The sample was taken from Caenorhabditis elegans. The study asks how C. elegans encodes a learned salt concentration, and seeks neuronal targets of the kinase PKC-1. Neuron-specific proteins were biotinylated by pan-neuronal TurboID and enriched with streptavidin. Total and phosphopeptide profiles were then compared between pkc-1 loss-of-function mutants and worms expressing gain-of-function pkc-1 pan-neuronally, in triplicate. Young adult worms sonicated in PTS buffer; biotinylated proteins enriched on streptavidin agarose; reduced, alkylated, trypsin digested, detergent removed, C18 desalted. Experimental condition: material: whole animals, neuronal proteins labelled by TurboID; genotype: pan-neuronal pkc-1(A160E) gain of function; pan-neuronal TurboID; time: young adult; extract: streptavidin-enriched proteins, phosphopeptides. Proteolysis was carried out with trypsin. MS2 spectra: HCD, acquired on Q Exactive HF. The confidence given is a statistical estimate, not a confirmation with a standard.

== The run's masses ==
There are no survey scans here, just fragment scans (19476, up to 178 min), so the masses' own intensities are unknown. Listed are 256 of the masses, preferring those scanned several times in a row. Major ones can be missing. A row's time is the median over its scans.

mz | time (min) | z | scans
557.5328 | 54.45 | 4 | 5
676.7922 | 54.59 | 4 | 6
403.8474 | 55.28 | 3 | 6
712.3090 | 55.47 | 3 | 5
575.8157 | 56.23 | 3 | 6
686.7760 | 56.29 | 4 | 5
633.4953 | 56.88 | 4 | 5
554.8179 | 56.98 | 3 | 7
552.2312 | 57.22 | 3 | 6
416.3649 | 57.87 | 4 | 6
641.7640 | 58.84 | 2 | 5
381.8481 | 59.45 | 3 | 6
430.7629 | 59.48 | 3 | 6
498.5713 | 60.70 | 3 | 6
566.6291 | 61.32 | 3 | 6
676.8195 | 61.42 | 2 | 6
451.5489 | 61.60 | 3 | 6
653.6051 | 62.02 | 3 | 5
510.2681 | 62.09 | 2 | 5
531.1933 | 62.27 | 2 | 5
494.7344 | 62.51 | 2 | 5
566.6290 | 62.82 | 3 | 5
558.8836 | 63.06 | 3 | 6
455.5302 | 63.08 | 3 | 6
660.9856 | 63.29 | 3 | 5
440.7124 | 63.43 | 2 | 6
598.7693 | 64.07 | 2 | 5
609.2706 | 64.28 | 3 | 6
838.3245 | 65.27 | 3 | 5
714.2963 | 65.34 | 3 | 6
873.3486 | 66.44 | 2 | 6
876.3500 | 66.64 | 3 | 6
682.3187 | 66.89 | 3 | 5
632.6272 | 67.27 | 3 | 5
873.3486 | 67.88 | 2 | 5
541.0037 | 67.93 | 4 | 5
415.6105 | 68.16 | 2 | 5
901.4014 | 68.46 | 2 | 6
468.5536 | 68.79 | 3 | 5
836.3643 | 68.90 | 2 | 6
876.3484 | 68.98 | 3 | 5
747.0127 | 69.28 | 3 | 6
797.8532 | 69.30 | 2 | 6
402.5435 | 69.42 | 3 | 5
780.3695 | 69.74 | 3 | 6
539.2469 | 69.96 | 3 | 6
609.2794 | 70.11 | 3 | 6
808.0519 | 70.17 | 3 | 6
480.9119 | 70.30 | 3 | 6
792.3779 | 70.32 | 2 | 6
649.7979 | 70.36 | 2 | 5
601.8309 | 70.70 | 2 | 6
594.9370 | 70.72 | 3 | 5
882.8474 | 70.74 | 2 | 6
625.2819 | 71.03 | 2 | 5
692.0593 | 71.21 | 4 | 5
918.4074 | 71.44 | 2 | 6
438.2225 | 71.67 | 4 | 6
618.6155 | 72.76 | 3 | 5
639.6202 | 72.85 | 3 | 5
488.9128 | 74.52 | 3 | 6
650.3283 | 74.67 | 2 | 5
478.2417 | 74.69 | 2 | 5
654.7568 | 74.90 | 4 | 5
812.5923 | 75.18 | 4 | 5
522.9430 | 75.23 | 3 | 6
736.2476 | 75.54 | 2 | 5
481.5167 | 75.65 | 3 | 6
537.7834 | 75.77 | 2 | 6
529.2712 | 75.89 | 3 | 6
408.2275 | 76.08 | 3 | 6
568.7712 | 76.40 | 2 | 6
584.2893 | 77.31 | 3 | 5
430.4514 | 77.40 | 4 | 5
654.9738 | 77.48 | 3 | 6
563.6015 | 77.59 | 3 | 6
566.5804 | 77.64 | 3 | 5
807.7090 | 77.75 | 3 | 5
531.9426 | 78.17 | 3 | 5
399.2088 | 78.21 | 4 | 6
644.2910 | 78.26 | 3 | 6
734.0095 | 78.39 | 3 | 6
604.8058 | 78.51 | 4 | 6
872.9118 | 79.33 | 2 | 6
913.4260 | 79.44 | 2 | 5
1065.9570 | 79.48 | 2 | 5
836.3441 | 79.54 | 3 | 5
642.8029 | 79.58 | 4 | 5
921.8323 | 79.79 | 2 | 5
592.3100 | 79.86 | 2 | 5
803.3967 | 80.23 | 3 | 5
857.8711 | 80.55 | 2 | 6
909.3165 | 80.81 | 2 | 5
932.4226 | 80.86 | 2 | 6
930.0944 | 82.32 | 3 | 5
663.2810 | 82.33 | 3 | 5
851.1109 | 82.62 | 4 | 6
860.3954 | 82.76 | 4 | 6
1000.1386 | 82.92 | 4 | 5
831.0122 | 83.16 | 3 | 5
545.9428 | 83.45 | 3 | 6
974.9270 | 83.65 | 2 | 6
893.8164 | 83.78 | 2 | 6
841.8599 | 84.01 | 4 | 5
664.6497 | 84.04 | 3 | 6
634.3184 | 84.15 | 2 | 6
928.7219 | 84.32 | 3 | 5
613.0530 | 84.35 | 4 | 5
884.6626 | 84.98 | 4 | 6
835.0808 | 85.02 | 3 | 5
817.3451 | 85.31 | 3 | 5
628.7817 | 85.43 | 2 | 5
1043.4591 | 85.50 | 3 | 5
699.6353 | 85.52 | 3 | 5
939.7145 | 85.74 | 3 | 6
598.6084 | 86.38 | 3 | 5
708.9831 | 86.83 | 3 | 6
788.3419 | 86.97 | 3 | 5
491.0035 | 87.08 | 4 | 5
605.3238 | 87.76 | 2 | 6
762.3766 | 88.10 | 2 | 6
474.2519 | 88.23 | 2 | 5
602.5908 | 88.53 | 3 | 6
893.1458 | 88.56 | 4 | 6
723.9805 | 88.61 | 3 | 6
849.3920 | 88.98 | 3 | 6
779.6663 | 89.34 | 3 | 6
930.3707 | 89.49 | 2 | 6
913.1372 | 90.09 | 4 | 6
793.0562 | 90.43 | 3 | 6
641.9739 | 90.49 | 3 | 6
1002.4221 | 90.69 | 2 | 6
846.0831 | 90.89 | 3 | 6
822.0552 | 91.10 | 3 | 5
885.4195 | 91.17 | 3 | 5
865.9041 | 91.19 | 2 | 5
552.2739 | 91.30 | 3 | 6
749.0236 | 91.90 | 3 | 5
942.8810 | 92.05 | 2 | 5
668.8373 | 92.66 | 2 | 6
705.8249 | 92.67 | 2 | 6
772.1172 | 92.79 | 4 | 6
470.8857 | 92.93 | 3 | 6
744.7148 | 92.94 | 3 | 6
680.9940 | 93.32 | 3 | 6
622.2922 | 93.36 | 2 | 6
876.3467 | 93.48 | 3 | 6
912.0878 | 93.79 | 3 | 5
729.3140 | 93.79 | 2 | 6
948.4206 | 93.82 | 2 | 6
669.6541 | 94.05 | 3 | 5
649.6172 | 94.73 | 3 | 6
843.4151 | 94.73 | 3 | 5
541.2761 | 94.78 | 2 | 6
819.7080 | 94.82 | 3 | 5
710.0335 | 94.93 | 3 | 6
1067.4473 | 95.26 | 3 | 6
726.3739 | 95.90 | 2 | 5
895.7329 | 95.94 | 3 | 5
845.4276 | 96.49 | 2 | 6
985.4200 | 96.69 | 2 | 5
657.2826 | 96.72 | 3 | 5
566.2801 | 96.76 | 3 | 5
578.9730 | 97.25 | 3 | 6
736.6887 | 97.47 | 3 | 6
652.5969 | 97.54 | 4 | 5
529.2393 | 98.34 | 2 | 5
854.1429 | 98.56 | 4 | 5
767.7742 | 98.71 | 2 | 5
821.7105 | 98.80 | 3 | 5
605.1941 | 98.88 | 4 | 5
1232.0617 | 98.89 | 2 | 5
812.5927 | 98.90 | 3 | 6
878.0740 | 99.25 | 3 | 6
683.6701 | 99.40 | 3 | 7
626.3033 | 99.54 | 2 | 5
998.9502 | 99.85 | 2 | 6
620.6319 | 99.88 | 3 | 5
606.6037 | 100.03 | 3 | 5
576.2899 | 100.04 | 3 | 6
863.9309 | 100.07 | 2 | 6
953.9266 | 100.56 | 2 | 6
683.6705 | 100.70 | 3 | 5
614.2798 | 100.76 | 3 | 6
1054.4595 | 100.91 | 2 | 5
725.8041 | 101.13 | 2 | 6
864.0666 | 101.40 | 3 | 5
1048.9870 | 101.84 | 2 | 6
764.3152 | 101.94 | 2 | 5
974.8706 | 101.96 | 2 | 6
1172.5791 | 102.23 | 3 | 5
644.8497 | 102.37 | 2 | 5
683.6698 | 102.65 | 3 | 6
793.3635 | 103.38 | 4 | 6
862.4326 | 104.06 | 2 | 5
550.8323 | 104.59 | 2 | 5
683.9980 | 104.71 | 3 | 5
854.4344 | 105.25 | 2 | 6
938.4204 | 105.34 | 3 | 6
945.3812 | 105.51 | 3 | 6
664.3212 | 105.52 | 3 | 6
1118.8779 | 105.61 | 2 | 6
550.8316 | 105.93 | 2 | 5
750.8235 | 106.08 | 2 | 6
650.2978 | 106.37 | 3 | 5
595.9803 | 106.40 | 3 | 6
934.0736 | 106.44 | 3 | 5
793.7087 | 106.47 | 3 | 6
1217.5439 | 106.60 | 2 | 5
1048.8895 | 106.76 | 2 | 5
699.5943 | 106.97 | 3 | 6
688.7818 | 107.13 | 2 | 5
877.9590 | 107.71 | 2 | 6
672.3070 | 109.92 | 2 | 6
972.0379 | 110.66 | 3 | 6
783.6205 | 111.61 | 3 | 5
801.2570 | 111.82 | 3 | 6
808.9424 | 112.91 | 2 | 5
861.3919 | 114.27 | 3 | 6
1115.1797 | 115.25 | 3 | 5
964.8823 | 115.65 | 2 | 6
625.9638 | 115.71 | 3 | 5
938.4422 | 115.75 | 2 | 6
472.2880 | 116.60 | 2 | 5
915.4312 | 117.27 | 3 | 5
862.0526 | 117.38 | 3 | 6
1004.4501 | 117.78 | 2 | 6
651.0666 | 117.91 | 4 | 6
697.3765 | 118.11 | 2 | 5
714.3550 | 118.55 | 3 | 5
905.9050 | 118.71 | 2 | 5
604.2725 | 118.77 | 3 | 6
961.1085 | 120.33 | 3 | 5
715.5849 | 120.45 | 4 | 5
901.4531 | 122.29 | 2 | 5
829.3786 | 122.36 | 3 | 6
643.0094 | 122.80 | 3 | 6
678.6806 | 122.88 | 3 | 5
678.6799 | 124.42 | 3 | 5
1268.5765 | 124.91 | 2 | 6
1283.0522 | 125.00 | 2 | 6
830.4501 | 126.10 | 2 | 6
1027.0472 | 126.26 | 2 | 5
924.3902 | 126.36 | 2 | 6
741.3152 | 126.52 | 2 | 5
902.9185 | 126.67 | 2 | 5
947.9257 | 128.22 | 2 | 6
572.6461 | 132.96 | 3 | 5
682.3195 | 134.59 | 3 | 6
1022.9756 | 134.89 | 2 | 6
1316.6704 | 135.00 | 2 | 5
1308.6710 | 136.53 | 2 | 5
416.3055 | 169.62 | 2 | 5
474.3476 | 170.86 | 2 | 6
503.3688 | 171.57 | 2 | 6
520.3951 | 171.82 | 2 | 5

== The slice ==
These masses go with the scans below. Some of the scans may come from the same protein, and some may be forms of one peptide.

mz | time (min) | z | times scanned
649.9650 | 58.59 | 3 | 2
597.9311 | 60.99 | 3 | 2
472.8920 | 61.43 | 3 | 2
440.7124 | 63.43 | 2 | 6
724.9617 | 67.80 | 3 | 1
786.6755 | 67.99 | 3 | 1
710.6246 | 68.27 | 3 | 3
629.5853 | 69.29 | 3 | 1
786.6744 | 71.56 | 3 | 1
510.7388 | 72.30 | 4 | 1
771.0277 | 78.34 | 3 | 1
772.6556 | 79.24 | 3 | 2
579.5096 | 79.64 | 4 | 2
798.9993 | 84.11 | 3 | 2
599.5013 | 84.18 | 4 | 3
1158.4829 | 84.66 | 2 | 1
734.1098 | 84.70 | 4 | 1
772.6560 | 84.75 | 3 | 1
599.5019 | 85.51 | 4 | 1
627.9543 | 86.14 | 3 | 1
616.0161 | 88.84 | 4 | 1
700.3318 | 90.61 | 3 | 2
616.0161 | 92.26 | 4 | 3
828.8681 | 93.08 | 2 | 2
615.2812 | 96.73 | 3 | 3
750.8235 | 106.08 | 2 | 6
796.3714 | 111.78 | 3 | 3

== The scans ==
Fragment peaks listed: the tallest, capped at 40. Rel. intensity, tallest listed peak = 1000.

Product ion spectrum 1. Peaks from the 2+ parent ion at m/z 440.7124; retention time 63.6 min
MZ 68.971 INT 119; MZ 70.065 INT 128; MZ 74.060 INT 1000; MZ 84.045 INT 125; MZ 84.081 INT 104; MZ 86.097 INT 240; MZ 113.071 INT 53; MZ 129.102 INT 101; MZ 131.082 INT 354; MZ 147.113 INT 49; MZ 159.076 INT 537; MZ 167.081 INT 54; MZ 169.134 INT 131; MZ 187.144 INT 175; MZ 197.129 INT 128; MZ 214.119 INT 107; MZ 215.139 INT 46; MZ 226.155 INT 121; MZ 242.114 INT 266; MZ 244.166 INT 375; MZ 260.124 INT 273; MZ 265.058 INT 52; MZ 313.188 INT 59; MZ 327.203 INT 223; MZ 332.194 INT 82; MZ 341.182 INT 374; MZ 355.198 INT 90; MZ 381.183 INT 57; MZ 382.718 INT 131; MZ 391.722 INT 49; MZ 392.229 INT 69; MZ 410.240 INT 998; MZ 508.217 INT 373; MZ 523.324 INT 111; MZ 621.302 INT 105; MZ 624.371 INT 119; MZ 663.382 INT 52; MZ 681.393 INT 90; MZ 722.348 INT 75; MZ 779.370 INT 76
What it could be:
1) TGTLPS(ph)PK - 99%
From: Plant Late Embryo Abundant (LEA) related (lea-1, H2FLL1)
Peak labels: {"immonium P": 70.07, "a1": 74.06, "immonium K-NH3": 84.08, "immonium L/I": 86.10, "y1-H2O": 129.10, "a2": 131.08, "y1": 147.11, "b2": 159.08, "internal-TL-CO": 187.14, "internal-TL-H2O": 197.13, "internal-TL": 215.14, "y2-H2O": 226.16, "b3-H2O": 242.11, "y2": 244.17, "b3": 260.12, "internal-PS(ph)": 265.06, "y3-H3PO4": 313.19, "b4-H2O": 355.20, "y7-H2O^2": 381.18, "precursor-H3PO4^2": 391.72, "y4-H3PO4": 410.24, "y4": 508.22, "y5-H3PO4": 523.32, "y5": 621.30, "y6-H3PO4": 624.37, "y7-H3PO4": 681.39, "y6": 722.35, "y7": 779.37}

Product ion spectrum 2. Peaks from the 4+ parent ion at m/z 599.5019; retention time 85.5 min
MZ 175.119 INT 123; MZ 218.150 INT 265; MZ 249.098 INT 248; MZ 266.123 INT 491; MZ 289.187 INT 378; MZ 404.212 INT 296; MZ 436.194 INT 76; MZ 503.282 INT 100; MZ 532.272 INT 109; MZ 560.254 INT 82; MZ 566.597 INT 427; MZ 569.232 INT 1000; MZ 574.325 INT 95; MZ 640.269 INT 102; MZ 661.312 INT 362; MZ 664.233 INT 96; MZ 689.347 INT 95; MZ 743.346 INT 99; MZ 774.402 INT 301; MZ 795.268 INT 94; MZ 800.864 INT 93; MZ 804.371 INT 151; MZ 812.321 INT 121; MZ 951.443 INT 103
What it could be:
1) HQTSDAGDS(ph)AEKHFDDAVDAAK - 99%
From: Plant Late Embryo Abundant (LEA) related (lea-1, H2FLL1)
Peak labels: {"y2": 218.15, "b2-NH3": 249.10, "b2": 266.12, "y3": 289.19, "y4": 404.21, "b4-H2O": 436.19, "y5": 503.28, "b5": 569.23, "y6": 574.33, "b6": 640.27, "y7": 689.35, "y14-H3PO4^2": 743.35, "y15-H3PO4^2": 800.86, "y8": 804.37, "b8": 812.32, "y9": 951.44}

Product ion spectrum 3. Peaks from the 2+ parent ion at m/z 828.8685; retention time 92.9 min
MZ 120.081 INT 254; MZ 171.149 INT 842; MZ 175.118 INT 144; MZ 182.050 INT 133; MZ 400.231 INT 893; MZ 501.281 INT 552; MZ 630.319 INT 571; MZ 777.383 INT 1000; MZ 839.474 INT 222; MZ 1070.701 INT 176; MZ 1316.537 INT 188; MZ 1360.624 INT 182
What it could be:
1) VVGGGDS(ph)DIFETPQR - 90%
From: Major facilitator superfamily (MFS) profile domain-containing protein (C01B4.7, G5EDZ6)
Peak labels: {"immonium F": 120.08, "a2": 171.15, "y1": 175.12, "y3": 400.23, "y4": 501.28, "y5": 630.32, "y6": 777.38, "y13-H3PO4": 1360.62}

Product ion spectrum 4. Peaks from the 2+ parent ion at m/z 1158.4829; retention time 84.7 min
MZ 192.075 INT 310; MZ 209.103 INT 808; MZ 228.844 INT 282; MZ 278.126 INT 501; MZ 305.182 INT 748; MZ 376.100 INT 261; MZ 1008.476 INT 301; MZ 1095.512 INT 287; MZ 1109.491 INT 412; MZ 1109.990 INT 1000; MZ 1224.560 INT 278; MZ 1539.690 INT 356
What it could be:
1) AHS(ph)SDAQDTVESSASDTLESAK - 80%
2) AHSS(ph)DAQDTVESSASDTLESAK - 5%
From: Plant Late Embryo Abundant (LEA) related (lea-1, H2FLL1)
Peak labels (top candidate): {"b2": 209.10, "b3-H3PO4": 278.13, "y3": 305.18, "b3": 376.10, "y10": 1008.48, "y11": 1095.51, "precursor-H3PO4^2": 1109.49, "precursor-H3PO4^2 isotope": 1109.99, "y12": 1224.56, "y15": 1539.69}

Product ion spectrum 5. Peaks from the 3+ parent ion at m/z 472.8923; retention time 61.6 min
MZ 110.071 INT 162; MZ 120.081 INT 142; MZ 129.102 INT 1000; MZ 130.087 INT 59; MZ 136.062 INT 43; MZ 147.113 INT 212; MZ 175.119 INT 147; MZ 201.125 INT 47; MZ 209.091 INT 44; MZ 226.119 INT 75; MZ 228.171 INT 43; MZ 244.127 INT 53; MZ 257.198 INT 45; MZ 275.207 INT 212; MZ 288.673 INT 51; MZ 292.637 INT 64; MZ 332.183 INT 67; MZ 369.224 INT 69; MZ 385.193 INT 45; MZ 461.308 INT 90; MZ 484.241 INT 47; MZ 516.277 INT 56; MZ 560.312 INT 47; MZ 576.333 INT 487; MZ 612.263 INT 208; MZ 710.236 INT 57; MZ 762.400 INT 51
What it could be:
1) DKTS(ph)DTLDSVKK - 50%
2) DKT(ph)SDTLDSVKK - 30%
3) DKTSDT(ph)LDSVKK - 10%
From: Plant Late Embryo Abundant (LEA) related (lea-1, H2FLL1)
Peak labels (top candidate): {"y1-H2O": 129.10, "y1-NH3": 130.09, "y1": 147.11, "b2-H2O": 226.12, "b2": 244.13, "y2-H2O": 257.20, "y2": 275.21, "y5^2": 288.67, "y4": 461.31, "y5": 576.33, "b6-H2O": 710.24}

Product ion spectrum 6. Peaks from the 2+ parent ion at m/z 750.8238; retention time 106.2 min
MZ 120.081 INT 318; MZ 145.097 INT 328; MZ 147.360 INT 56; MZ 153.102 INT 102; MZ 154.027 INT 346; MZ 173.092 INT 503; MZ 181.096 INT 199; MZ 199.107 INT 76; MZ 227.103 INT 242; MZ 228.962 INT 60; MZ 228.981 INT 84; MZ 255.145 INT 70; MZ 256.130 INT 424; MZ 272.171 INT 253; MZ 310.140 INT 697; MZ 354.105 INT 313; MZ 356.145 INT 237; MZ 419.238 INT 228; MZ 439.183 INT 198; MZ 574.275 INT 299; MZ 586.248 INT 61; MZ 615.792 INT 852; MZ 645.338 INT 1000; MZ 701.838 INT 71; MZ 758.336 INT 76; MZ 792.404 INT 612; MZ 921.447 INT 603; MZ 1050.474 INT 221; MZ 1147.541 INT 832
What it could be:
1) TAT(ph)PEEFPEFPR - 99%
From: Chorein N-terminal domain-containing protein (C44H4.4, G5EE16)
Peak labels: {"immonium F": 120.08, "a2": 145.10, "b2": 173.09, "internal-PE-CO": 199.11, "internal-PE": 227.10, "y2-NH3": 255.15, "b3-H3PO4": 256.13, "y2": 272.17, "b3": 354.11, "internal-PEE": 356.15, "y3": 419.24, "y9^2": 574.28, "y10-H3PO4^2": 615.79, "y5": 645.34, "precursor-H3PO4^2": 701.84, "b7-H3PO4": 758.34, "y6": 792.40, "y7": 921.45, "y9": 1147.54}

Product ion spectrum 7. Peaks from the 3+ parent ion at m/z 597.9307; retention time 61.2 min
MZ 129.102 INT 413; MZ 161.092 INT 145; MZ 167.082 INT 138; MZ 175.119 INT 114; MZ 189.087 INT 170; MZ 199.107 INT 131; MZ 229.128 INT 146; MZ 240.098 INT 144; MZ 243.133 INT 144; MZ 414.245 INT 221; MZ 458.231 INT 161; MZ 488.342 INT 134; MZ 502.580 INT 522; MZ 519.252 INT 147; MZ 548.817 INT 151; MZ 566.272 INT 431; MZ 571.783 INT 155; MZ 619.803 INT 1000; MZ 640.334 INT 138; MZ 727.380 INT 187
What it could be:
1) TSS(ph)PTPPEKEEDAAPR - 50%
2) TSSPT(ph)PPEKEEDAAPR - 35%
3) anything else - 15%
From: 5'-3' exoribonuclease 1 (xrn-1, Q9BHK7)
Peak labels (top candidate): {"a2": 161.09, "y1": 175.12, "b2": 189.09, "y4": 414.25, "y8^2": 458.23, "y11^2": 619.80}

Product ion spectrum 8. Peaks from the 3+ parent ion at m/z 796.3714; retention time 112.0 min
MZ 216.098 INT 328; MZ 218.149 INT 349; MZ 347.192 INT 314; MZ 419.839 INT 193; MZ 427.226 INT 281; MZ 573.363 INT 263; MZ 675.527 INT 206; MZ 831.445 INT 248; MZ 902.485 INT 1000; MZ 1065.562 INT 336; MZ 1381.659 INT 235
What it could be:
1) SQKT(ph)PPSSLNDSYAEELLEAK - 65%
2) SQKTPPS(ph)SLNDSYAEELLEAK - 10%
3) SQKTPPSS(ph)LNDSYAEELLEAK - 5%
4) anything else - 20%
From: Plant Late Embryo Abundant (LEA) related (lea-1, H2FLL1)
Peak labels (top candidate): {"b2": 216.10, "y2": 218.15, "y3": 347.19, "b4-H3PO4": 427.23, "y5": 573.36, "y7": 831.45, "y8": 902.49, "y9": 1065.56, "y12": 1381.66}

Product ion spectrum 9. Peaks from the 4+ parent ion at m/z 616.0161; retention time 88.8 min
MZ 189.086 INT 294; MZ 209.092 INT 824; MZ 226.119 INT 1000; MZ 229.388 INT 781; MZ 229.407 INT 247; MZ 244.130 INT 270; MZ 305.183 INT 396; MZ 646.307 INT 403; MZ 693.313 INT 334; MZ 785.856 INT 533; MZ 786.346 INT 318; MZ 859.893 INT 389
What it could be:
1) DKTSDVFDS(ph)LKEHGEDASDSAK - 50%
2) DKTSDVFDSLKEHGEDAS(ph)DSAK - 5%
3) anything else - 45%
From: Plant Late Embryo Abundant (LEA) related (lea-1, H2FLL1), if the peptide is right
Peak labels (top candidate): {"internal-TS": 189.09, "b2-H2O": 226.12, "b2": 244.13, "y3": 305.18, "b6": 646.31, "y7": 693.31, "y15-H3PO4^2": 785.86}

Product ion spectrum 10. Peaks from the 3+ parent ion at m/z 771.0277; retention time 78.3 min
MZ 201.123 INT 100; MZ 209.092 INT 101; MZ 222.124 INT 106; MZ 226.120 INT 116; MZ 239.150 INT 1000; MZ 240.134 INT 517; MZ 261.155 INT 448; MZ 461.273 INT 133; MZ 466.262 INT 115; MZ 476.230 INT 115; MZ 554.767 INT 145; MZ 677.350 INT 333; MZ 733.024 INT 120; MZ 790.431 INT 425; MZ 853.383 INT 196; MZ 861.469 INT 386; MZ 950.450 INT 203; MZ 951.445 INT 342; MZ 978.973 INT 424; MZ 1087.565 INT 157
What it could be:
1) QKPTKTDEES(ph)PEALTDSLNK - 75%
2) QKPTKT(ph)DEESPEALTDSLNK - 10%
3) anything else - 15%
From: 5'-3' exoribonuclease 1 (xrn-1, Q9BHK7)
Peak labels (top candidate): {"internal-SL": 201.12, "b2-H2O": 239.15, "b2-NH3": 240.13, "y2": 261.16, "y4": 461.27, "y6": 677.35, "y7": 790.43, "y8": 861.47, "y18-H3PO4^2": 978.97, "y10": 1087.57}

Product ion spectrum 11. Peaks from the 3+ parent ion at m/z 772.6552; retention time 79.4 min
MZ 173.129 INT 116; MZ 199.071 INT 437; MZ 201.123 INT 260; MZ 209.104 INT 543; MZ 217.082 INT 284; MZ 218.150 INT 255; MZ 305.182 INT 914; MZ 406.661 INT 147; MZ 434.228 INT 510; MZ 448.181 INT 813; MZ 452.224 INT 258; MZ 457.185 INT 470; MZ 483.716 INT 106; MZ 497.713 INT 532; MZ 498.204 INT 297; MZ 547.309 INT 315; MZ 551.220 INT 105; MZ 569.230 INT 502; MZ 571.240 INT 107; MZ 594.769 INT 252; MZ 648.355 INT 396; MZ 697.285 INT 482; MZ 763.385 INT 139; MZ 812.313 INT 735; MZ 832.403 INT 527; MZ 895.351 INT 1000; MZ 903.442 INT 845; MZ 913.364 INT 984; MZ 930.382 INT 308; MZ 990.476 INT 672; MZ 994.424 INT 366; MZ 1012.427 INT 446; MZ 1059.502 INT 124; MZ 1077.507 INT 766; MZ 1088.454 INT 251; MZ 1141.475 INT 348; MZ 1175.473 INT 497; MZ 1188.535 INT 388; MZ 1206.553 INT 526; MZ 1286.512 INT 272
What it could be:
1) AHSSDAQDTVESSAS(ph)DTLESAK - 98%
From: Plant Late Embryo Abundant (LEA) related (lea-1, H2FLL1)
Peak labels: {"internal-DT-H2O": 199.07, "y2-NH3": 201.12, "b2": 209.10, "internal-DT": 217.08, "y2": 218.15, "y3": 305.18, "b8^2": 406.66, "y4": 434.23, "b9-H2O^2": 448.18, "y9-H3PO4^2": 452.22, "b9^2": 457.19, "b10-H2O^2": 497.71, "y5": 547.31, "b6-H2O": 551.22, "b6": 569.23, "b11^2": 571.24, "y6": 648.36, "b7": 697.29, "y7": 763.39, "b8": 812.31, "y8-H3PO4": 832.40, "b9-H2O": 895.35, "y9-H3PO4": 903.44, "b9": 913.36, "y8": 930.38, "y10-H3PO4": 990.48, "b10-H2O": 994.42, "b10": 1012.43, "y11-H3PO4": 1077.51, "y10": 1088.45, "b11": 1141.48, "y11": 1175.47, "y12-H3PO4": 1206.55, "y12-H2O": 1286.51}

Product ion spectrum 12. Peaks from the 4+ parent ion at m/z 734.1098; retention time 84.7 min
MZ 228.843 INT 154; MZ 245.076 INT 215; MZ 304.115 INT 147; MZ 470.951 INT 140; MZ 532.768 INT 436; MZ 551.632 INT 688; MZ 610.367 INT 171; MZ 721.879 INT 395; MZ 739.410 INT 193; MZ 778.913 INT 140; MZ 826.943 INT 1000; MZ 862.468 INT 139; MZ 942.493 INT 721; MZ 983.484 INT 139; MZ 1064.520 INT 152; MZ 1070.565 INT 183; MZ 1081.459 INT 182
What it could be:
1) SARLS(ph)LEEDEAPIDEKKPLNTESGPK - 50%
2) S(ph)ARLSLEEDEAPIDEKKPLNTESGPK - 35%
From: DNA-directed RNA polymerase III subunit RPC4 (CELE_F26E4.4, P90847)
Peak labels (top candidate): {"internal-ED": 245.08, "y15^3": 551.63, "b6-H3PO4": 610.37, "y13^2": 721.88, "b7-H3PO4": 739.41, "y15^2": 826.94, "y16^2": 862.47, "y9": 942.49, "b9-H3PO4": 983.48, "b9": 1081.46}

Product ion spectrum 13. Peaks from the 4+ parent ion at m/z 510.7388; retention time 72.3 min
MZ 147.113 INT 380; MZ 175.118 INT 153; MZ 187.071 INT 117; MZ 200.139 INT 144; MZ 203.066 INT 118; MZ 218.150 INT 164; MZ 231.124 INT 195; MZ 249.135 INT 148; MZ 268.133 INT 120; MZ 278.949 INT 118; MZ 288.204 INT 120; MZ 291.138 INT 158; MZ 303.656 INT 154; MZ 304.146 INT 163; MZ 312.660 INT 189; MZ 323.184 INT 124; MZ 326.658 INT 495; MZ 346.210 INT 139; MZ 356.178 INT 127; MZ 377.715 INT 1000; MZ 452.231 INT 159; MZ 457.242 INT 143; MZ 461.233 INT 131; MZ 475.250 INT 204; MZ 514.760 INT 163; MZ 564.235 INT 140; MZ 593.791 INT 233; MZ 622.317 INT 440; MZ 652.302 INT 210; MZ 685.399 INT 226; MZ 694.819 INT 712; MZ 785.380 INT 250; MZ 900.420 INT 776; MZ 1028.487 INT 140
What it could be:
1) KHGEEASDSAKDYFEQAK - 99%
From: Plant Late Embryo Abundant (LEA) related (lea-1, H2FLL1)
Peak labels: {"y1": 147.11, "internal-GE": 187.07, "y2-H2O": 200.14, "internal-SD": 203.07, "y2": 218.15, "b2-NH3": 249.14, "b5^2": 291.14, "b3": 323.18, "b6^2": 326.66, "y3": 346.21, "b4": 452.23, "y4-H2O": 457.24, "y4": 475.25, "y8^2": 514.76, "b5-NH3": 564.24, "y10^2": 593.79, "y5": 622.32, "b6": 652.30, "y12^2": 694.82, "y6": 785.38, "y7": 900.42, "y8": 1028.49}

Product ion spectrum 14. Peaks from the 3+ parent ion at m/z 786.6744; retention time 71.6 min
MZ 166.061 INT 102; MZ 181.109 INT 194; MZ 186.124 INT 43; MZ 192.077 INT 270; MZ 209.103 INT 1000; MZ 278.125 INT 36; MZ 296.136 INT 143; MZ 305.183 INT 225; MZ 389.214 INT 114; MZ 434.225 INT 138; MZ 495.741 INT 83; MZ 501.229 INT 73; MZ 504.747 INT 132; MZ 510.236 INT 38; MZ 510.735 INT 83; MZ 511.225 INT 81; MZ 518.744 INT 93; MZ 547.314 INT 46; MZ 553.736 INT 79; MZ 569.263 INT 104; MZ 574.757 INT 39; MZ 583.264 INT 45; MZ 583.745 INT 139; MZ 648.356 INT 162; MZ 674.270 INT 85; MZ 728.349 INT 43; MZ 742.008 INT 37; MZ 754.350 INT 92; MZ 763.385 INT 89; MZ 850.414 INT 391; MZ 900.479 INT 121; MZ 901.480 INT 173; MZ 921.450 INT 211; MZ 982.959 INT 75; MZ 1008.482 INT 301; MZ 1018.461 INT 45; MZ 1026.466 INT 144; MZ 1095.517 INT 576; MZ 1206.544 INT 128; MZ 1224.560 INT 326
What it could be:
1) AHSTNS(ph)KDNVESSASDTLESAK - 95%
From: a variant or close relative of Plant Late Embryo Abundant (LEA) related (lea-1, H2FLL1)
Peak labels: {"a2": 181.11, "b2": 209.10, "b3-H2O": 278.13, "b3": 296.14, "y3": 305.18, "y4": 434.23, "y10-H2O^2": 495.74, "y10^2": 504.75, "b5": 511.23, "b10-H3PO4^2": 518.74, "y5": 547.31, "b11-H3PO4^2": 583.26, "y6": 648.36, "y7": 763.39, "y8": 850.41, "y9": 921.45, "y19-H3PO4^2": 982.96, "y10": 1008.48, "y20-H3PO4^2": 1026.47, "y11": 1095.52, "y12-H2O": 1206.54, "y12": 1224.56}

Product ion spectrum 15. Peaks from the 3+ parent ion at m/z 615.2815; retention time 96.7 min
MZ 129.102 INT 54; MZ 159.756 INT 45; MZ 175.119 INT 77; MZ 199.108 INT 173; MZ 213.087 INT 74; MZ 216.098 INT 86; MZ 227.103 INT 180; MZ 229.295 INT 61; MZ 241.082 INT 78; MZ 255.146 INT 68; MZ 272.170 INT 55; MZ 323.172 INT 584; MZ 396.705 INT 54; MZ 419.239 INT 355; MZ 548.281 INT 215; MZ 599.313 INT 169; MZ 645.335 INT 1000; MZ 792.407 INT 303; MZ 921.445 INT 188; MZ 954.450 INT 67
Compared with scan 6, this peptide measures about 343.19 Da heavier. Recurring here: that scan's y2, y3, y5, y6 and y7.
What it could be:
1) TNKTAT(ph)PEEFPEFPR - 80%
2) TNKT(ph)ATPEEFPEFPR - 15%
From: Chorein N-terminal domain-containing protein (C44H4.4, G5EE16)
Peak labels (top candidate): {"y1": 175.12, "internal-PE-CO": 199.11, "b2": 216.10, "internal-PE": 227.10, "y2-NH3": 255.15, "y2": 272.17, "y5^2": 323.17, "y6^2": 396.71, "y3": 419.24, "y4": 548.28, "b6-H3PO4": 599.31, "y5": 645.34, "y6": 792.41, "y7": 921.45, "b9-H3PO4": 954.45}

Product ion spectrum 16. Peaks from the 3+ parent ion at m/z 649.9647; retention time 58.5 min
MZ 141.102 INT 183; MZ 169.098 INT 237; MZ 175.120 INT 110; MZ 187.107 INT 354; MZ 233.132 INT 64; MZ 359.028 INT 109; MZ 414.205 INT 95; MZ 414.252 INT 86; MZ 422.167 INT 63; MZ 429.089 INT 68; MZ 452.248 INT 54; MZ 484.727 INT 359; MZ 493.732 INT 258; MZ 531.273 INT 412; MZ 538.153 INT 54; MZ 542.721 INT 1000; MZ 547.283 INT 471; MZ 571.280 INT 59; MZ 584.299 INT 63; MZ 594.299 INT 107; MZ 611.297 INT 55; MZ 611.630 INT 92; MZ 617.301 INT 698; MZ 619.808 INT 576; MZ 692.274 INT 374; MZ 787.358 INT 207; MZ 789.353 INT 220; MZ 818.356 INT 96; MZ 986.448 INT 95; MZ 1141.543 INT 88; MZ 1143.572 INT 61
What it could be:
1) RTSS(ph)PTPPEKEEDAAPR - 55%
2) RTS(ph)SPTPPEKEEDAAPR - 15%
3) RT(ph)SSPTPPEKEEDAAPR - 10%
4) RTSSPT(ph)PPEKEEDAAPR - 10%
From: 5'-3' exoribonuclease 1 (xrn-1, Q9BHK7)
Peak labels (top candidate): {"y1": 175.12, "b4-H3PO4": 414.21, "y4": 414.25, "y10^2": 571.28, "y11-NH3^2": 611.30, "precursor-H3PO4^3": 617.30, "y11^2": 619.81, "b6-H2O": 692.27, "y7": 787.36, "y10": 1141.54}

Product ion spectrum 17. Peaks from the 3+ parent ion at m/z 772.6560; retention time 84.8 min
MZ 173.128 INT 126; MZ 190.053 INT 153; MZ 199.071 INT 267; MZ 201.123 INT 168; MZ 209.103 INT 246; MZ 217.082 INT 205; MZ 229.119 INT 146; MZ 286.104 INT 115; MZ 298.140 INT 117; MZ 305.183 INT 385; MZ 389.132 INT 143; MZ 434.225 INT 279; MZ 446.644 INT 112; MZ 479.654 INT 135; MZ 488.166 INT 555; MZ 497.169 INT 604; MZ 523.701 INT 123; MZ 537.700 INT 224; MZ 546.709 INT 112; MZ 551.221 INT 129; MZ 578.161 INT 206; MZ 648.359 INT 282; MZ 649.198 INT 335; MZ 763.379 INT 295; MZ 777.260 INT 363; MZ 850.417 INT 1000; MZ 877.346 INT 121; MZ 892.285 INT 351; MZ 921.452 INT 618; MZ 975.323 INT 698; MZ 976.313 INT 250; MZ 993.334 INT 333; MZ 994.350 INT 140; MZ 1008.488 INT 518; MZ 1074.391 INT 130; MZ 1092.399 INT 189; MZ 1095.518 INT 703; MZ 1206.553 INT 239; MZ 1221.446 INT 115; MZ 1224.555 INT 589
The same precursor as scan 11, but 5 min later. A modification may sit on another residue here, which would move the fragments between the two sites. The peaks in common include that scan's b2, y3, y4, y6 and y7.
What it could be:
1) AHS(ph)SDAQDTVESSASDTLESAK - 65%
2) AHSS(ph)DAQDTVESSASDTLESAK - 30%
From: Plant Late Embryo Abundant (LEA) related (lea-1, H2FLL1)
Peak labels (top candidate): {"internal-DT-H2O": 199.07, "y2-NH3": 201.12, "b2": 209.10, "internal-DT": 217.08, "internal-VE": 229.12, "y3": 305.18, "b7^2": 389.13, "y4": 434.23, "b8^2": 446.64, "b9-H2O^2": 488.17, "b9^2": 497.17, "b10-H2O^2": 537.70, "b10^2": 546.71, "b6-H3PO4": 551.22, "b5": 578.16, "y6": 648.36, "b6": 649.20, "y7": 763.38, "b7": 777.26, "y8": 850.42, "b8": 892.29, "y9": 921.45, "b9-H2O": 975.32, "b9-NH3": 976.31, "b9": 993.33, "y10": 1008.49, "b10-H2O": 1074.39, "b10": 1092.40, "y11": 1095.52, "y12-H2O": 1206.55, "b11": 1221.45, "y12": 1224.56}

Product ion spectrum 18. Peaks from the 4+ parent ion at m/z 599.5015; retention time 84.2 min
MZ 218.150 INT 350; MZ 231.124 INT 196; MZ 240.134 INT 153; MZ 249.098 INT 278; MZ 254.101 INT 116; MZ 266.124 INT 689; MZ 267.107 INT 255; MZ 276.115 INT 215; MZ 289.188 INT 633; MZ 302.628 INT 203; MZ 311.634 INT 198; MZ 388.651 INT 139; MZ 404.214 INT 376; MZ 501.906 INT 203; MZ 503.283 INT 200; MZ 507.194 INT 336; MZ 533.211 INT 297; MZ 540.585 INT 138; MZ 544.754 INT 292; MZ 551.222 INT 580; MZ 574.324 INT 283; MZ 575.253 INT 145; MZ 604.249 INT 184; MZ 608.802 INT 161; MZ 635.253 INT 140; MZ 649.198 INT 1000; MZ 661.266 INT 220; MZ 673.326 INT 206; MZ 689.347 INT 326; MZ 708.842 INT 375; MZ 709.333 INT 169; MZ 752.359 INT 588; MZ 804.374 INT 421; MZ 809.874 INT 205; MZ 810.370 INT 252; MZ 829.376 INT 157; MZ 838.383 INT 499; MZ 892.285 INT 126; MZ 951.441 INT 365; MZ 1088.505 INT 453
The same precursor as scan 2. A modification may sit on another residue here, which would move the fragments between the two sites. The peaks in common include scan 2's y2, y3, y4, y5, y6, y7, y8 and y9.
What it could be:
1) HQT(ph)SDAGDSAEKHFDDAVDAAK - 60%
2) HQTS(ph)DAGDSAEKHFDDAVDAAK - 40%
From: Plant Late Embryo Abundant (LEA) related (lea-1, H2FLL1)
Peak labels (top candidate): {"y2": 218.15, "b2-NH3": 249.10, "b2": 266.12, "b5-H3PO4^2": 276.12, "y3": 289.19, "b6-H3PO4^2": 311.63, "y4": 404.21, "y14^3": 501.91, "y5": 503.28, "y10^2": 544.75, "b5-H3PO4": 551.22, "y6": 574.32, "y11^2": 608.80, "b5": 649.20, "y12^2": 673.33, "y7": 689.35, "y13^2": 708.84, "y14^2": 752.36, "y8": 804.37, "y15^2": 809.87, "y15^2 isotope": 810.37, "y16-H2O^2": 829.38, "y16^2": 838.38, "b8": 892.29, "y9": 951.44, "y10": 1088.51}

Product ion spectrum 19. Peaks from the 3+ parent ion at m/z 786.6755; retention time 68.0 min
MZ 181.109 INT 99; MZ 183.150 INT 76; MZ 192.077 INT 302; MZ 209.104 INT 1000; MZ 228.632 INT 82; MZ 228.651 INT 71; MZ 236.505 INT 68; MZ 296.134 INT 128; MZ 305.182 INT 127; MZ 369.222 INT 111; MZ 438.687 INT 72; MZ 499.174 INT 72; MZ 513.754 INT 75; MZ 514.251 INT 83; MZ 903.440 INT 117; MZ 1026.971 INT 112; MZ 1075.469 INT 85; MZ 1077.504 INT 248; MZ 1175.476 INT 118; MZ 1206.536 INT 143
What it could be:
1) AHSTNSKDNVESSAS(ph)DTLESAK - 40%
2) AHSTNSKDNVESSASDT(ph)LESAK - 25%
3) AHSTNSKDNVESS(ph)ASDTLESAK - 10%
4) AHSTNSKDNVES(ph)SASDTLESAK - 5%
5) anything else - 20%
From: a variant or close relative of Plant Late Embryo Abundant (LEA) related (lea-1, H2FLL1)
Peak labels (top candidate): {"a2": 181.11, "b2": 209.10, "b3": 296.13, "y3": 305.18, "y9-H3PO4": 903.44, "y20^2": 1075.47, "y11-H3PO4": 1077.50, "y11": 1175.48, "y12-H3PO4": 1206.54}

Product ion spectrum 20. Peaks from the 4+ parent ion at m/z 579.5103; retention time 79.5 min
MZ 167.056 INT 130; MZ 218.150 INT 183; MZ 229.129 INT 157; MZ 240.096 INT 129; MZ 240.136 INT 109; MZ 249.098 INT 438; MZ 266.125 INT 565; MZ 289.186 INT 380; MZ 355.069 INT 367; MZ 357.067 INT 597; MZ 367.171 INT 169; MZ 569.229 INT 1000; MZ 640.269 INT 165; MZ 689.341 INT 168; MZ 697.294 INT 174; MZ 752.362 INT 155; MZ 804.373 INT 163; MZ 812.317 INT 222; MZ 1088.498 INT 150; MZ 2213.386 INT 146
Relative to scan 2, this peptide measures about 79.97 Da lighter. The peaks in common include scan 2's b2, b5, b6, b8, y2, y3, y7 and y8.
What it could be:
1) HQTSDAGDSAEKHFDDAVDAAK - 99%
From: Plant Late Embryo Abundant (LEA) related (lea-1, H2FLL1)
Peak labels: {"y2": 218.15, "b2-NH3": 249.10, "b2": 266.13, "y3": 289.19, "b3": 367.17, "b5": 569.23, "b6": 640.27, "y7": 689.34, "b7": 697.29, "y14^2": 752.36, "y8": 804.37, "b8": 812.32, "y10": 1088.50}

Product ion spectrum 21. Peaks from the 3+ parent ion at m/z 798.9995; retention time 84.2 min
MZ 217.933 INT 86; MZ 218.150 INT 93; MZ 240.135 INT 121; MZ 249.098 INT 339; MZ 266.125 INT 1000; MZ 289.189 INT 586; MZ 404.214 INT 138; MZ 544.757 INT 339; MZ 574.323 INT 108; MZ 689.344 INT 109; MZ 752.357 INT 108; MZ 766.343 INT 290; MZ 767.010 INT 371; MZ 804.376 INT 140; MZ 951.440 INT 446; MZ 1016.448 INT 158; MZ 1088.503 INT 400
The same neutral mass as scan 2, at another charge. A modification may sit on another residue here, which would move the fragments between the two sites. Recurring here: scan 2's b2, y2, y3, y4, y6, y7, y8 and y9.
What it could be:
1) HQTS(ph)DAGDSAEKHFDDAVDAAK - 55%
2) HQT(ph)SDAGDSAEKHFDDAVDAAK - 30%
3) anything else - 15%
From: Plant Late Embryo Abundant (LEA) related (lea-1, H2FLL1)
Peak labels (top candidate): {"y2": 218.15, "b2-NH3": 249.10, "b2": 266.13, "y3": 289.19, "y4": 404.21, "y10^2": 544.76, "y6": 574.32, "y7": 689.34, "y14^2": 752.36, "precursor-H3PO4^3": 766.34, "y8": 804.38, "y9": 951.44, "y20-H3PO4^2": 1016.45, "y10": 1088.50}

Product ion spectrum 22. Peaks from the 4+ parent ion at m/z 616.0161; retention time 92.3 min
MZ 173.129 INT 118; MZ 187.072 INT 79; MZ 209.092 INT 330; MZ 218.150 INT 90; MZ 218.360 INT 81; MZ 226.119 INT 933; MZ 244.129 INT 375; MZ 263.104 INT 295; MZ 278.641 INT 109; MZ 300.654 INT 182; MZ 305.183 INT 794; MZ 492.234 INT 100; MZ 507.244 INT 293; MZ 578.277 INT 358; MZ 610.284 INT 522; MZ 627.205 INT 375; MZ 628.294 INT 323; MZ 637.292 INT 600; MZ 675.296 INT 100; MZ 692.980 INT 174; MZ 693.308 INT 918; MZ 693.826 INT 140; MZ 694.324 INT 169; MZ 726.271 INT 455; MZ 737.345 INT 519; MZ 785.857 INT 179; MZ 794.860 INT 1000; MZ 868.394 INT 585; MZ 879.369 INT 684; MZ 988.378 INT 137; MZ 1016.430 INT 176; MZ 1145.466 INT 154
What it could be:
1) DKT(ph)SDVFDSLKEHGEDASDSAK - 50%
2) DKTS(ph)DVFDSLKEHGEDASDSAK - 50%
From: Plant Late Embryo Abundant (LEA) related (lea-1, H2FLL1)
Peak labels (top candidate): {"internal-GE": 187.07, "y2": 218.15, "b2-H2O": 226.12, "b2": 244.13, "internal-FD": 263.10, "y3": 305.18, "y5": 507.24, "y6": 578.28, "b5": 627.21, "b6-H3PO4": 628.29, "y12^2": 637.29, "y7-H2O": 675.30, "y7": 693.31, "y13^2": 693.83, "y13^2 isotope": 694.32, "b6": 726.27, "y14^2": 737.35, "y15-H2O^2": 785.86, "y15^2": 794.86, "y16^2": 868.39, "y9": 879.37, "b8": 988.38, "y10": 1016.43, "y11": 1145.47}

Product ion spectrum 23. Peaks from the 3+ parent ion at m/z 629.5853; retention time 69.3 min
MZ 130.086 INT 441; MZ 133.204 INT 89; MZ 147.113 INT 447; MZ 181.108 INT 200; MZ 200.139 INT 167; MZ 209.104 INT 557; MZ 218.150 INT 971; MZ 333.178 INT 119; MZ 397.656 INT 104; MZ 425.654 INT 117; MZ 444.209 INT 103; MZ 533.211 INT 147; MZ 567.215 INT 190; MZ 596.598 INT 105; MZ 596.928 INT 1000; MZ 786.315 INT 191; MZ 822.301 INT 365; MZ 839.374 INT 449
What it could be:
1) HADDGADS(ph)AKDYVEDAK - 99%
From: Plant Late Embryo Abundant (LEA) related (lea-1, H2FLL1)
Peak labels: {"y1-NH3": 130.09, "y1": 147.11, "a2": 181.11, "y2-H2O": 200.14, "b2": 209.10, "y2": 218.15, "y3": 333.18, "y4-H2O": 444.21, "b11-H3PO4^2": 533.21, "b6": 567.22, "precursor-H3PO4^3": 596.93, "b15-H3PO4^2": 786.32, "b9-H3PO4": 822.30, "y7": 839.37}

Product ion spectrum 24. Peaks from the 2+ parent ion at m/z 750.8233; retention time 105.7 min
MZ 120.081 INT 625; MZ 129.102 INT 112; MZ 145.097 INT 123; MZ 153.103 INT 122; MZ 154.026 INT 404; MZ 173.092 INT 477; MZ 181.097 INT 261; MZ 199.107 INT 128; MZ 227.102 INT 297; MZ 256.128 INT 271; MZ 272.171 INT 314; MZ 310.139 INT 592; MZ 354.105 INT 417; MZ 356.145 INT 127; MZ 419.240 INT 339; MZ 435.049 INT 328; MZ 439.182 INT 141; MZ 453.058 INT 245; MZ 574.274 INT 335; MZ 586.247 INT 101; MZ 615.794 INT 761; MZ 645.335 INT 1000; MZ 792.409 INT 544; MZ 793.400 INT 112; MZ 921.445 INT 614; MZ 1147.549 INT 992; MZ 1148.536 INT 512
Same precursor as scan 6. Shared peaks include that scan's b3, y2, y3, y5, y6, y7, y9 and y9^2.
What it could be:
1) TAT(ph)PEEFPEFPR - 99%
From: Chorein N-terminal domain-containing protein (C44H4.4, G5EE16)
Peak labels: {"immonium F": 120.08, "a2": 145.10, "b2": 173.09, "internal-PE-CO": 199.11, "internal-PE": 227.10, "b3-H3PO4": 256.13, "y2": 272.17, "b3": 354.11, "internal-PEE": 356.15, "y3": 419.24, "y9^2": 574.27, "y10-H3PO4^2": 615.79, "y5": 645.34, "y6": 792.41, "y7": 921.45, "y9": 1147.55}

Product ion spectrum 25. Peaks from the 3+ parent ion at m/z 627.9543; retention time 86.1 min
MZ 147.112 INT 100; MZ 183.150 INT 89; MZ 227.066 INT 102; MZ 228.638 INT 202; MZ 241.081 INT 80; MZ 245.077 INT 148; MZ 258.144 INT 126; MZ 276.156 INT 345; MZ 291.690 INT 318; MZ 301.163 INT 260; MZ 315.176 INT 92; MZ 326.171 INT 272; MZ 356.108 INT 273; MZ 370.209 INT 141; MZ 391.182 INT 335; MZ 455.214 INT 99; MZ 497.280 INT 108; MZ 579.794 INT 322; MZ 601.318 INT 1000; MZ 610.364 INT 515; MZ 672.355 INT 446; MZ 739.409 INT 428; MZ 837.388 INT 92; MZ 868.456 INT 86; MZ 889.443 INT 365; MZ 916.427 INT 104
What it could be:
1) SARLS(ph)LEEDEAPIDEK - 85%
2) S(ph)ARLSLEEDEAPIDEK - 15%
From: DNA-directed RNA polymerase III subunit RPC4 (CELE_F26E4.4, P90847)
Peak labels (top candidate): {"y1": 147.11, "internal-ED-H2O": 227.07, "internal-ED": 245.08, "y2-H2O": 258.14, "y2": 276.16, "y5^2": 301.16, "b3": 315.18, "internal-PID": 326.17, "b7-H3PO4^2": 370.21, "y3": 391.18, "internal-PIDE": 455.21, "b5-H3PO4": 497.28, "y5": 601.32, "b6-H3PO4": 610.36, "y6": 672.36, "b7-H3PO4": 739.41, "b7": 837.39, "b8-H3PO4": 868.46, "y8": 916.43}

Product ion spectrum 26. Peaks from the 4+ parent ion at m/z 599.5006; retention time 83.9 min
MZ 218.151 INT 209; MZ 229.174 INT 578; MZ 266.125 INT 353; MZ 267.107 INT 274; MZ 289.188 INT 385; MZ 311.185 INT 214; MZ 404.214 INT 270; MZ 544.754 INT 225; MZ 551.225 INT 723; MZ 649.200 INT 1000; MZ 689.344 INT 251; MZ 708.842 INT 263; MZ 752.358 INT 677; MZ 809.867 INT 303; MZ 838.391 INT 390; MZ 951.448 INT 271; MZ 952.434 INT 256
Same precursor as scan 2, but 2 min earlier. A modification may sit on another residue here, which would move the fragments between the two sites. Recurring here: scan 2's b2, y2, y3, y4, y7 and y9.
What it could be:
1) HQT(ph)SDAGDSAEKHFDDAVDAAK - 55%
2) HQTS(ph)DAGDSAEKHFDDAVDAAK - 45%
From: Plant Late Embryo Abundant (LEA) related (lea-1, H2FLL1)
Peak labels (top candidate): {"y2": 218.15, "b2": 266.13, "y3": 289.19, "y4": 404.21, "y10^2": 544.75, "b5-H3PO4": 551.23, "b5": 649.20, "y7": 689.34, "y13^2": 708.84, "y14^2": 752.36, "y15^2": 809.87, "y16^2": 838.39, "y9": 951.45}

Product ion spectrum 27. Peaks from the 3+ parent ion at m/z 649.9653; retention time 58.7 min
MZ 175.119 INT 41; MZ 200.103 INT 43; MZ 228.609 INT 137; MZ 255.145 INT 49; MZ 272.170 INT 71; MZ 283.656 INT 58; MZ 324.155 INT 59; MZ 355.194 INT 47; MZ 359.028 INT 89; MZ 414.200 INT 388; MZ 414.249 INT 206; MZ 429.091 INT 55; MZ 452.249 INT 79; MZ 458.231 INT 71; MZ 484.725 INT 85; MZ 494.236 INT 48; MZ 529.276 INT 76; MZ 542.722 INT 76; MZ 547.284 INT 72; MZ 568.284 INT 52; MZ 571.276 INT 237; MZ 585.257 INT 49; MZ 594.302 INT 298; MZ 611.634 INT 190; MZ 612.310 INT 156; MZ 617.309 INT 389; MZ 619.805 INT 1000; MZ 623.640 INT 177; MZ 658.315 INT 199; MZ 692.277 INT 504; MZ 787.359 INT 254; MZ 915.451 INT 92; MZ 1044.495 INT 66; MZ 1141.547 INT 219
What it could be:
1) RTSS(ph)PTPPEKEEDAAPR - 60%
2) RTS(ph)SPTPPEKEEDAAPR - 20%
3) RT(ph)SSPTPPEKEEDAAPR - 10%
4) RTSSPT(ph)PPEKEEDAAPR - 5%
From: 5'-3' exoribonuclease 1 (xrn-1, Q9BHK7)
Peak labels (top candidate): {"y1": 175.12, "y2-NH3": 255.15, "y2": 272.17, "internal-PPE": 324.16, "y4": 414.25, "internal-PPEK": 452.25, "y8^2": 458.23, "y5": 529.28, "y10^2": 571.28, "b6-H3PO4": 612.31, "precursor-H3PO4^3": 617.31, "y11^2": 619.81, "y6": 658.32, "b6-H2O": 692.28, "y7": 787.36, "y8": 915.45, "y9": 1044.50, "y10": 1141.55}

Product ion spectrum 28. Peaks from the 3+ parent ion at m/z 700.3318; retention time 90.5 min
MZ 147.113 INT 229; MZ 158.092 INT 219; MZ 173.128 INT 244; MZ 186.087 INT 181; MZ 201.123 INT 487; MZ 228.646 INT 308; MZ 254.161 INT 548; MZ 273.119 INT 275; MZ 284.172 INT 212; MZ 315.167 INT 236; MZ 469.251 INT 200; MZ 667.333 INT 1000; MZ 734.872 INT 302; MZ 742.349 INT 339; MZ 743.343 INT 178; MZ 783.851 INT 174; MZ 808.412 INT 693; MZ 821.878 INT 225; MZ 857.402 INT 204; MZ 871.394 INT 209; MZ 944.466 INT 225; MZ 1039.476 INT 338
What it could be:
1) ISNAFTSLKDS(ph)ITGDNAHK - 60%
2) ISNAFTS(ph)LKDSITGDNAHK - 20%
3) ISNAFT(ph)SLKDSITGDNAHK - 15%
From: Plant Late Embryo Abundant (LEA) related (lea-1, H2FLL1)
Peak labels (top candidate): {"y1": 147.11, "internal-NA-CO": 158.09, "a2": 173.13, "internal-NA": 186.09, "b2": 201.12, "internal-SNA": 273.12, "y2": 284.17, "b3": 315.17, "y4": 469.25, "y14-H3PO4^2": 734.87, "y7": 742.35, "y15-H3PO4^2": 808.41, "y15^2": 857.40, "y18-H3PO4^2": 944.47, "y10-H3PO4": 1039.48}

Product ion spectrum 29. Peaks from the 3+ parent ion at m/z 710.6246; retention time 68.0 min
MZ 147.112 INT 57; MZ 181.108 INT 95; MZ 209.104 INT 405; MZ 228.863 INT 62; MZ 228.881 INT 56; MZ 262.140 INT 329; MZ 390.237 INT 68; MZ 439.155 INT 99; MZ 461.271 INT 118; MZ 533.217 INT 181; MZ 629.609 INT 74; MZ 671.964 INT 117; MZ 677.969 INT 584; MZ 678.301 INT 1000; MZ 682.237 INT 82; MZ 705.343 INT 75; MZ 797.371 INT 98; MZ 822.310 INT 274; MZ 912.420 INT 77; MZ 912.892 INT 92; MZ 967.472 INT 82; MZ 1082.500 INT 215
Against scan 23, the neutral mass is about 243.12 Da heavier. The peaks in common include that scan's b2 and y1. Moved by the same mass: that scan's y2 to 461.27 (y4 here), y7 to 1082.50 (y9 here).
What it could be:
1) HADDGADS(ph)AKDYVEDAKDK - 99%
From: Plant Late Embryo Abundant (LEA) related (lea-1, H2FLL1)
Peak labels: {"y1": 147.11, "a2": 181.11, "b2": 209.10, "y2": 262.14, "y3": 390.24, "b4": 439.16, "y4": 461.27, "b11-H3PO4^2": 533.22, "precursor-H3PO4^3": 677.97, "precursor-H3PO4^3 isotope": 678.30, "b7": 682.24, "y6": 705.34, "y15-H3PO4^2": 797.37, "b9-H3PO4": 822.31, "y8": 967.47, "y9": 1082.50}

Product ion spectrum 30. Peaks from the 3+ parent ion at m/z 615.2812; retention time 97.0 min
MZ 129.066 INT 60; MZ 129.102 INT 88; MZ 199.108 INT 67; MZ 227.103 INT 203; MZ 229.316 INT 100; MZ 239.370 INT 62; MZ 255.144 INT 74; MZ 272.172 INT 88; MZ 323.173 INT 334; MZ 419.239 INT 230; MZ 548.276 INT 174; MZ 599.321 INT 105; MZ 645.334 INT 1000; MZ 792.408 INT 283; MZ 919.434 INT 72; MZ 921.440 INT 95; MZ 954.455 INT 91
Relative to scan 6, this peptide measures about 343.19 Da heavier. The peaks in common include scan 6's y2, y3, y5, y6 and y7.
What it could be:
1) TNKTAT(ph)PEEFPEFPR - 70%
2) T(ph)NKTATPEEFPEFPR - 15%
3) TNKT(ph)ATPEEFPEFPR - 10%
From: Chorein N-terminal domain-containing protein (C44H4.4, G5EE16)
Peak labels (top candidate): {"internal-PE-CO": 199.11, "internal-PE": 227.10, "y2-NH3": 255.14, "y2": 272.17, "y5^2": 323.17, "y3": 419.24, "y4": 548.28, "b6-H3PO4": 599.32, "y5": 645.33, "y6": 792.41, "y7": 921.44, "b9-H3PO4": 954.46}

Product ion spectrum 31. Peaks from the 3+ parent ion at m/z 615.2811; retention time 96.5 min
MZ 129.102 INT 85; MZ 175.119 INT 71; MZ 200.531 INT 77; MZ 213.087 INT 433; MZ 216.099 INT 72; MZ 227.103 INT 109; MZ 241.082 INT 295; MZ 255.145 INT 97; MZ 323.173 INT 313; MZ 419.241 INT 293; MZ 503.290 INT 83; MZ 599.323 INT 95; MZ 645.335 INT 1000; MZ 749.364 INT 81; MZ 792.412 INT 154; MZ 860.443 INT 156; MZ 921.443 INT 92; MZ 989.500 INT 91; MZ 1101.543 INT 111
Relative to scan 6, this peptide measures about 343.19 Da heavier. The peaks in common include that scan's y3, y5, y6 and y7.
What it could be:
1) TNKTAT(ph)PEEFPEFPR - 85%
2) TNKT(ph)ATPEEFPEFPR - 15%
From: Chorein N-terminal domain-containing protein (C44H4.4, G5EE16)
Peak labels (top candidate): {"y1": 175.12, "b2": 216.10, "internal-PE": 227.10, "y2-NH3": 255.15, "y5^2": 323.17, "y3": 419.24, "b6-H3PO4": 599.32, "y5": 645.34, "y6": 792.41, "y7": 921.44}

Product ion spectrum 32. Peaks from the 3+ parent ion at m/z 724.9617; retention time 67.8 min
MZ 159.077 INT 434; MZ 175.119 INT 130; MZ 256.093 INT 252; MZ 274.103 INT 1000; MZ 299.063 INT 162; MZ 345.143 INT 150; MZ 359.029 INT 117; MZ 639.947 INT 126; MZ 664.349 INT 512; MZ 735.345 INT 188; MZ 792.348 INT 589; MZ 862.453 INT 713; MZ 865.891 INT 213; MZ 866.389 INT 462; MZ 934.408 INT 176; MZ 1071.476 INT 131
What it could be:
1) ASDAFDS(ph)AKEHGEDAQESAK - 90%
From: Plant Late Embryo Abundant (LEA) related (lea-1, H2FLL1)
Peak labels: {"b2": 159.08, "b3-H2O": 256.09, "b3": 274.10, "b4": 345.14, "y15-H3PO4^2": 792.35, "y16-H3PO4^2": 865.89, "y9": 934.41, "y10": 1071.48}

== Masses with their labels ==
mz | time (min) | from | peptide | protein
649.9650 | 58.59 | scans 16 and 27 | RTSS(ph)PTPPEKEEDAAPR (site uncertain) | xrn-1
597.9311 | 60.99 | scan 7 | TSS(ph)PTPPEKEEDAAPR (site uncertain) | xrn-1
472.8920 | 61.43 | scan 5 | DKTS(ph)DTLDSVKK (site uncertain) | lea-1
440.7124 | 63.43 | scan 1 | TGTLPS(ph)PK | lea-1
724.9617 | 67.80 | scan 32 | ASDAFDS(ph)AKEHGEDAQESAK | lea-1
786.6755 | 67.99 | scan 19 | AHSTNSKDNVESSAS(ph)DTLESAK (site uncertain) | a variant or close relative of lea-1
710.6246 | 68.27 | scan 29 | HADDGADS(ph)AKDYVEDAKDK | lea-1
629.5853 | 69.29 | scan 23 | HADDGADS(ph)AKDYVEDAK | lea-1
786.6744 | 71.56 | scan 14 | AHSTNS(ph)KDNVESSASDTLESAK | a variant or close relative of lea-1
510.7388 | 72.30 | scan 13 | KHGEEASDSAKDYFEQAK | lea-1
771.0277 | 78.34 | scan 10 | QKPTKTDEES(ph)PEALTDSLNK (site uncertain) | xrn-1
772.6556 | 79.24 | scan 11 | AHSSDAQDTVESSAS(ph)DTLESAK | lea-1
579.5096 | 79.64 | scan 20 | HQTSDAGDSAEKHFDDAVDAAK | lea-1
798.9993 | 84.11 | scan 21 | HQTS(ph)DAGDSAEKHFDDAVDAAK (site uncertain) | lea-1
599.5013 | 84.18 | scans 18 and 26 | HQT(ph)SDAGDSAEKHFDDAVDAAK (site uncertain) | lea-1
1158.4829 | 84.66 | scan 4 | AHS(ph)SDAQDTVESSASDTLESAK (site uncertain) | lea-1
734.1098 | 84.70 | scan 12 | SARLS(ph)LEEDEAPIDEKKPLNTESGPK (site uncertain) | DNA-directed RNA polymerase III subunit RPC4 (P90847)
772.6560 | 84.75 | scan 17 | AHS(ph)SDAQDTVESSASDTLESAK (site uncertain) | lea-1
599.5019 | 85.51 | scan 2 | HQTSDAGDS(ph)AEKHFDDAVDAAK | lea-1
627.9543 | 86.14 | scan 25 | SARLS(ph)LEEDEAPIDEK (site uncertain) | DNA-directed RNA polymerase III subunit RPC4 (P90847)
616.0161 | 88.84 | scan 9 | DKTSDVFDS(ph)LKEHGEDASDSAK (uncertain) | lea-1, if the peptide is right
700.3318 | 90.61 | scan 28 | ISNAFTSLKDS(ph)ITGDNAHK (site uncertain) | lea-1
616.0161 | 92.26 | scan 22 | DKT(ph)SDVFDSLKEHGEDASDSAK (site uncertain) | lea-1
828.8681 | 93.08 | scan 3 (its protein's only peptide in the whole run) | VVGGGDS(ph)DIFETPQR | C01B4.7 (rests on one peptide)
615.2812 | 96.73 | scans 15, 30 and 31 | TNKTAT(ph)PEEFPEFPR (site uncertain) | C44H4.4
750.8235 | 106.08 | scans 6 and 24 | TAT(ph)PEEFPEFPR | C44H4.4
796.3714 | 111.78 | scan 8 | SQKT(ph)PPSSLNDSYAEELLEAK (site uncertain) | lea-1

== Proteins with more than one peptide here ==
- Scans 1, 2, 4, 5, 8, 11, 13, 14, 17, 18, 19, 20, 21, 22, 23, 26, 28, 29 and 32: 12 peptides of Plant Late Embryo Abundant (LEA) related (lea-1, H2FLL1) or of its close relatives. Scan 9 may belong here too.
- Scans 6, 15, 24, 30 and 31: 2 peptides of Chorein N-terminal domain-containing protein (C44H4.4, G5EE16). These scans cover residues 768-782 of its 996 residues.
- Scans 7, 10, 16 and 27: 3 peptides of 5'-3' exoribonuclease 1 (xrn-1, Q9BHK7). These scans cover residues 1308-1327 and 1533-1549 of its 1591 residues.
- Scans 12 and 25: 2 peptides of DNA-directed RNA polymerase III subunit RPC4 (CELE_F26E4.4, P90847). These scans cover residues 173-198 of its 408 residues.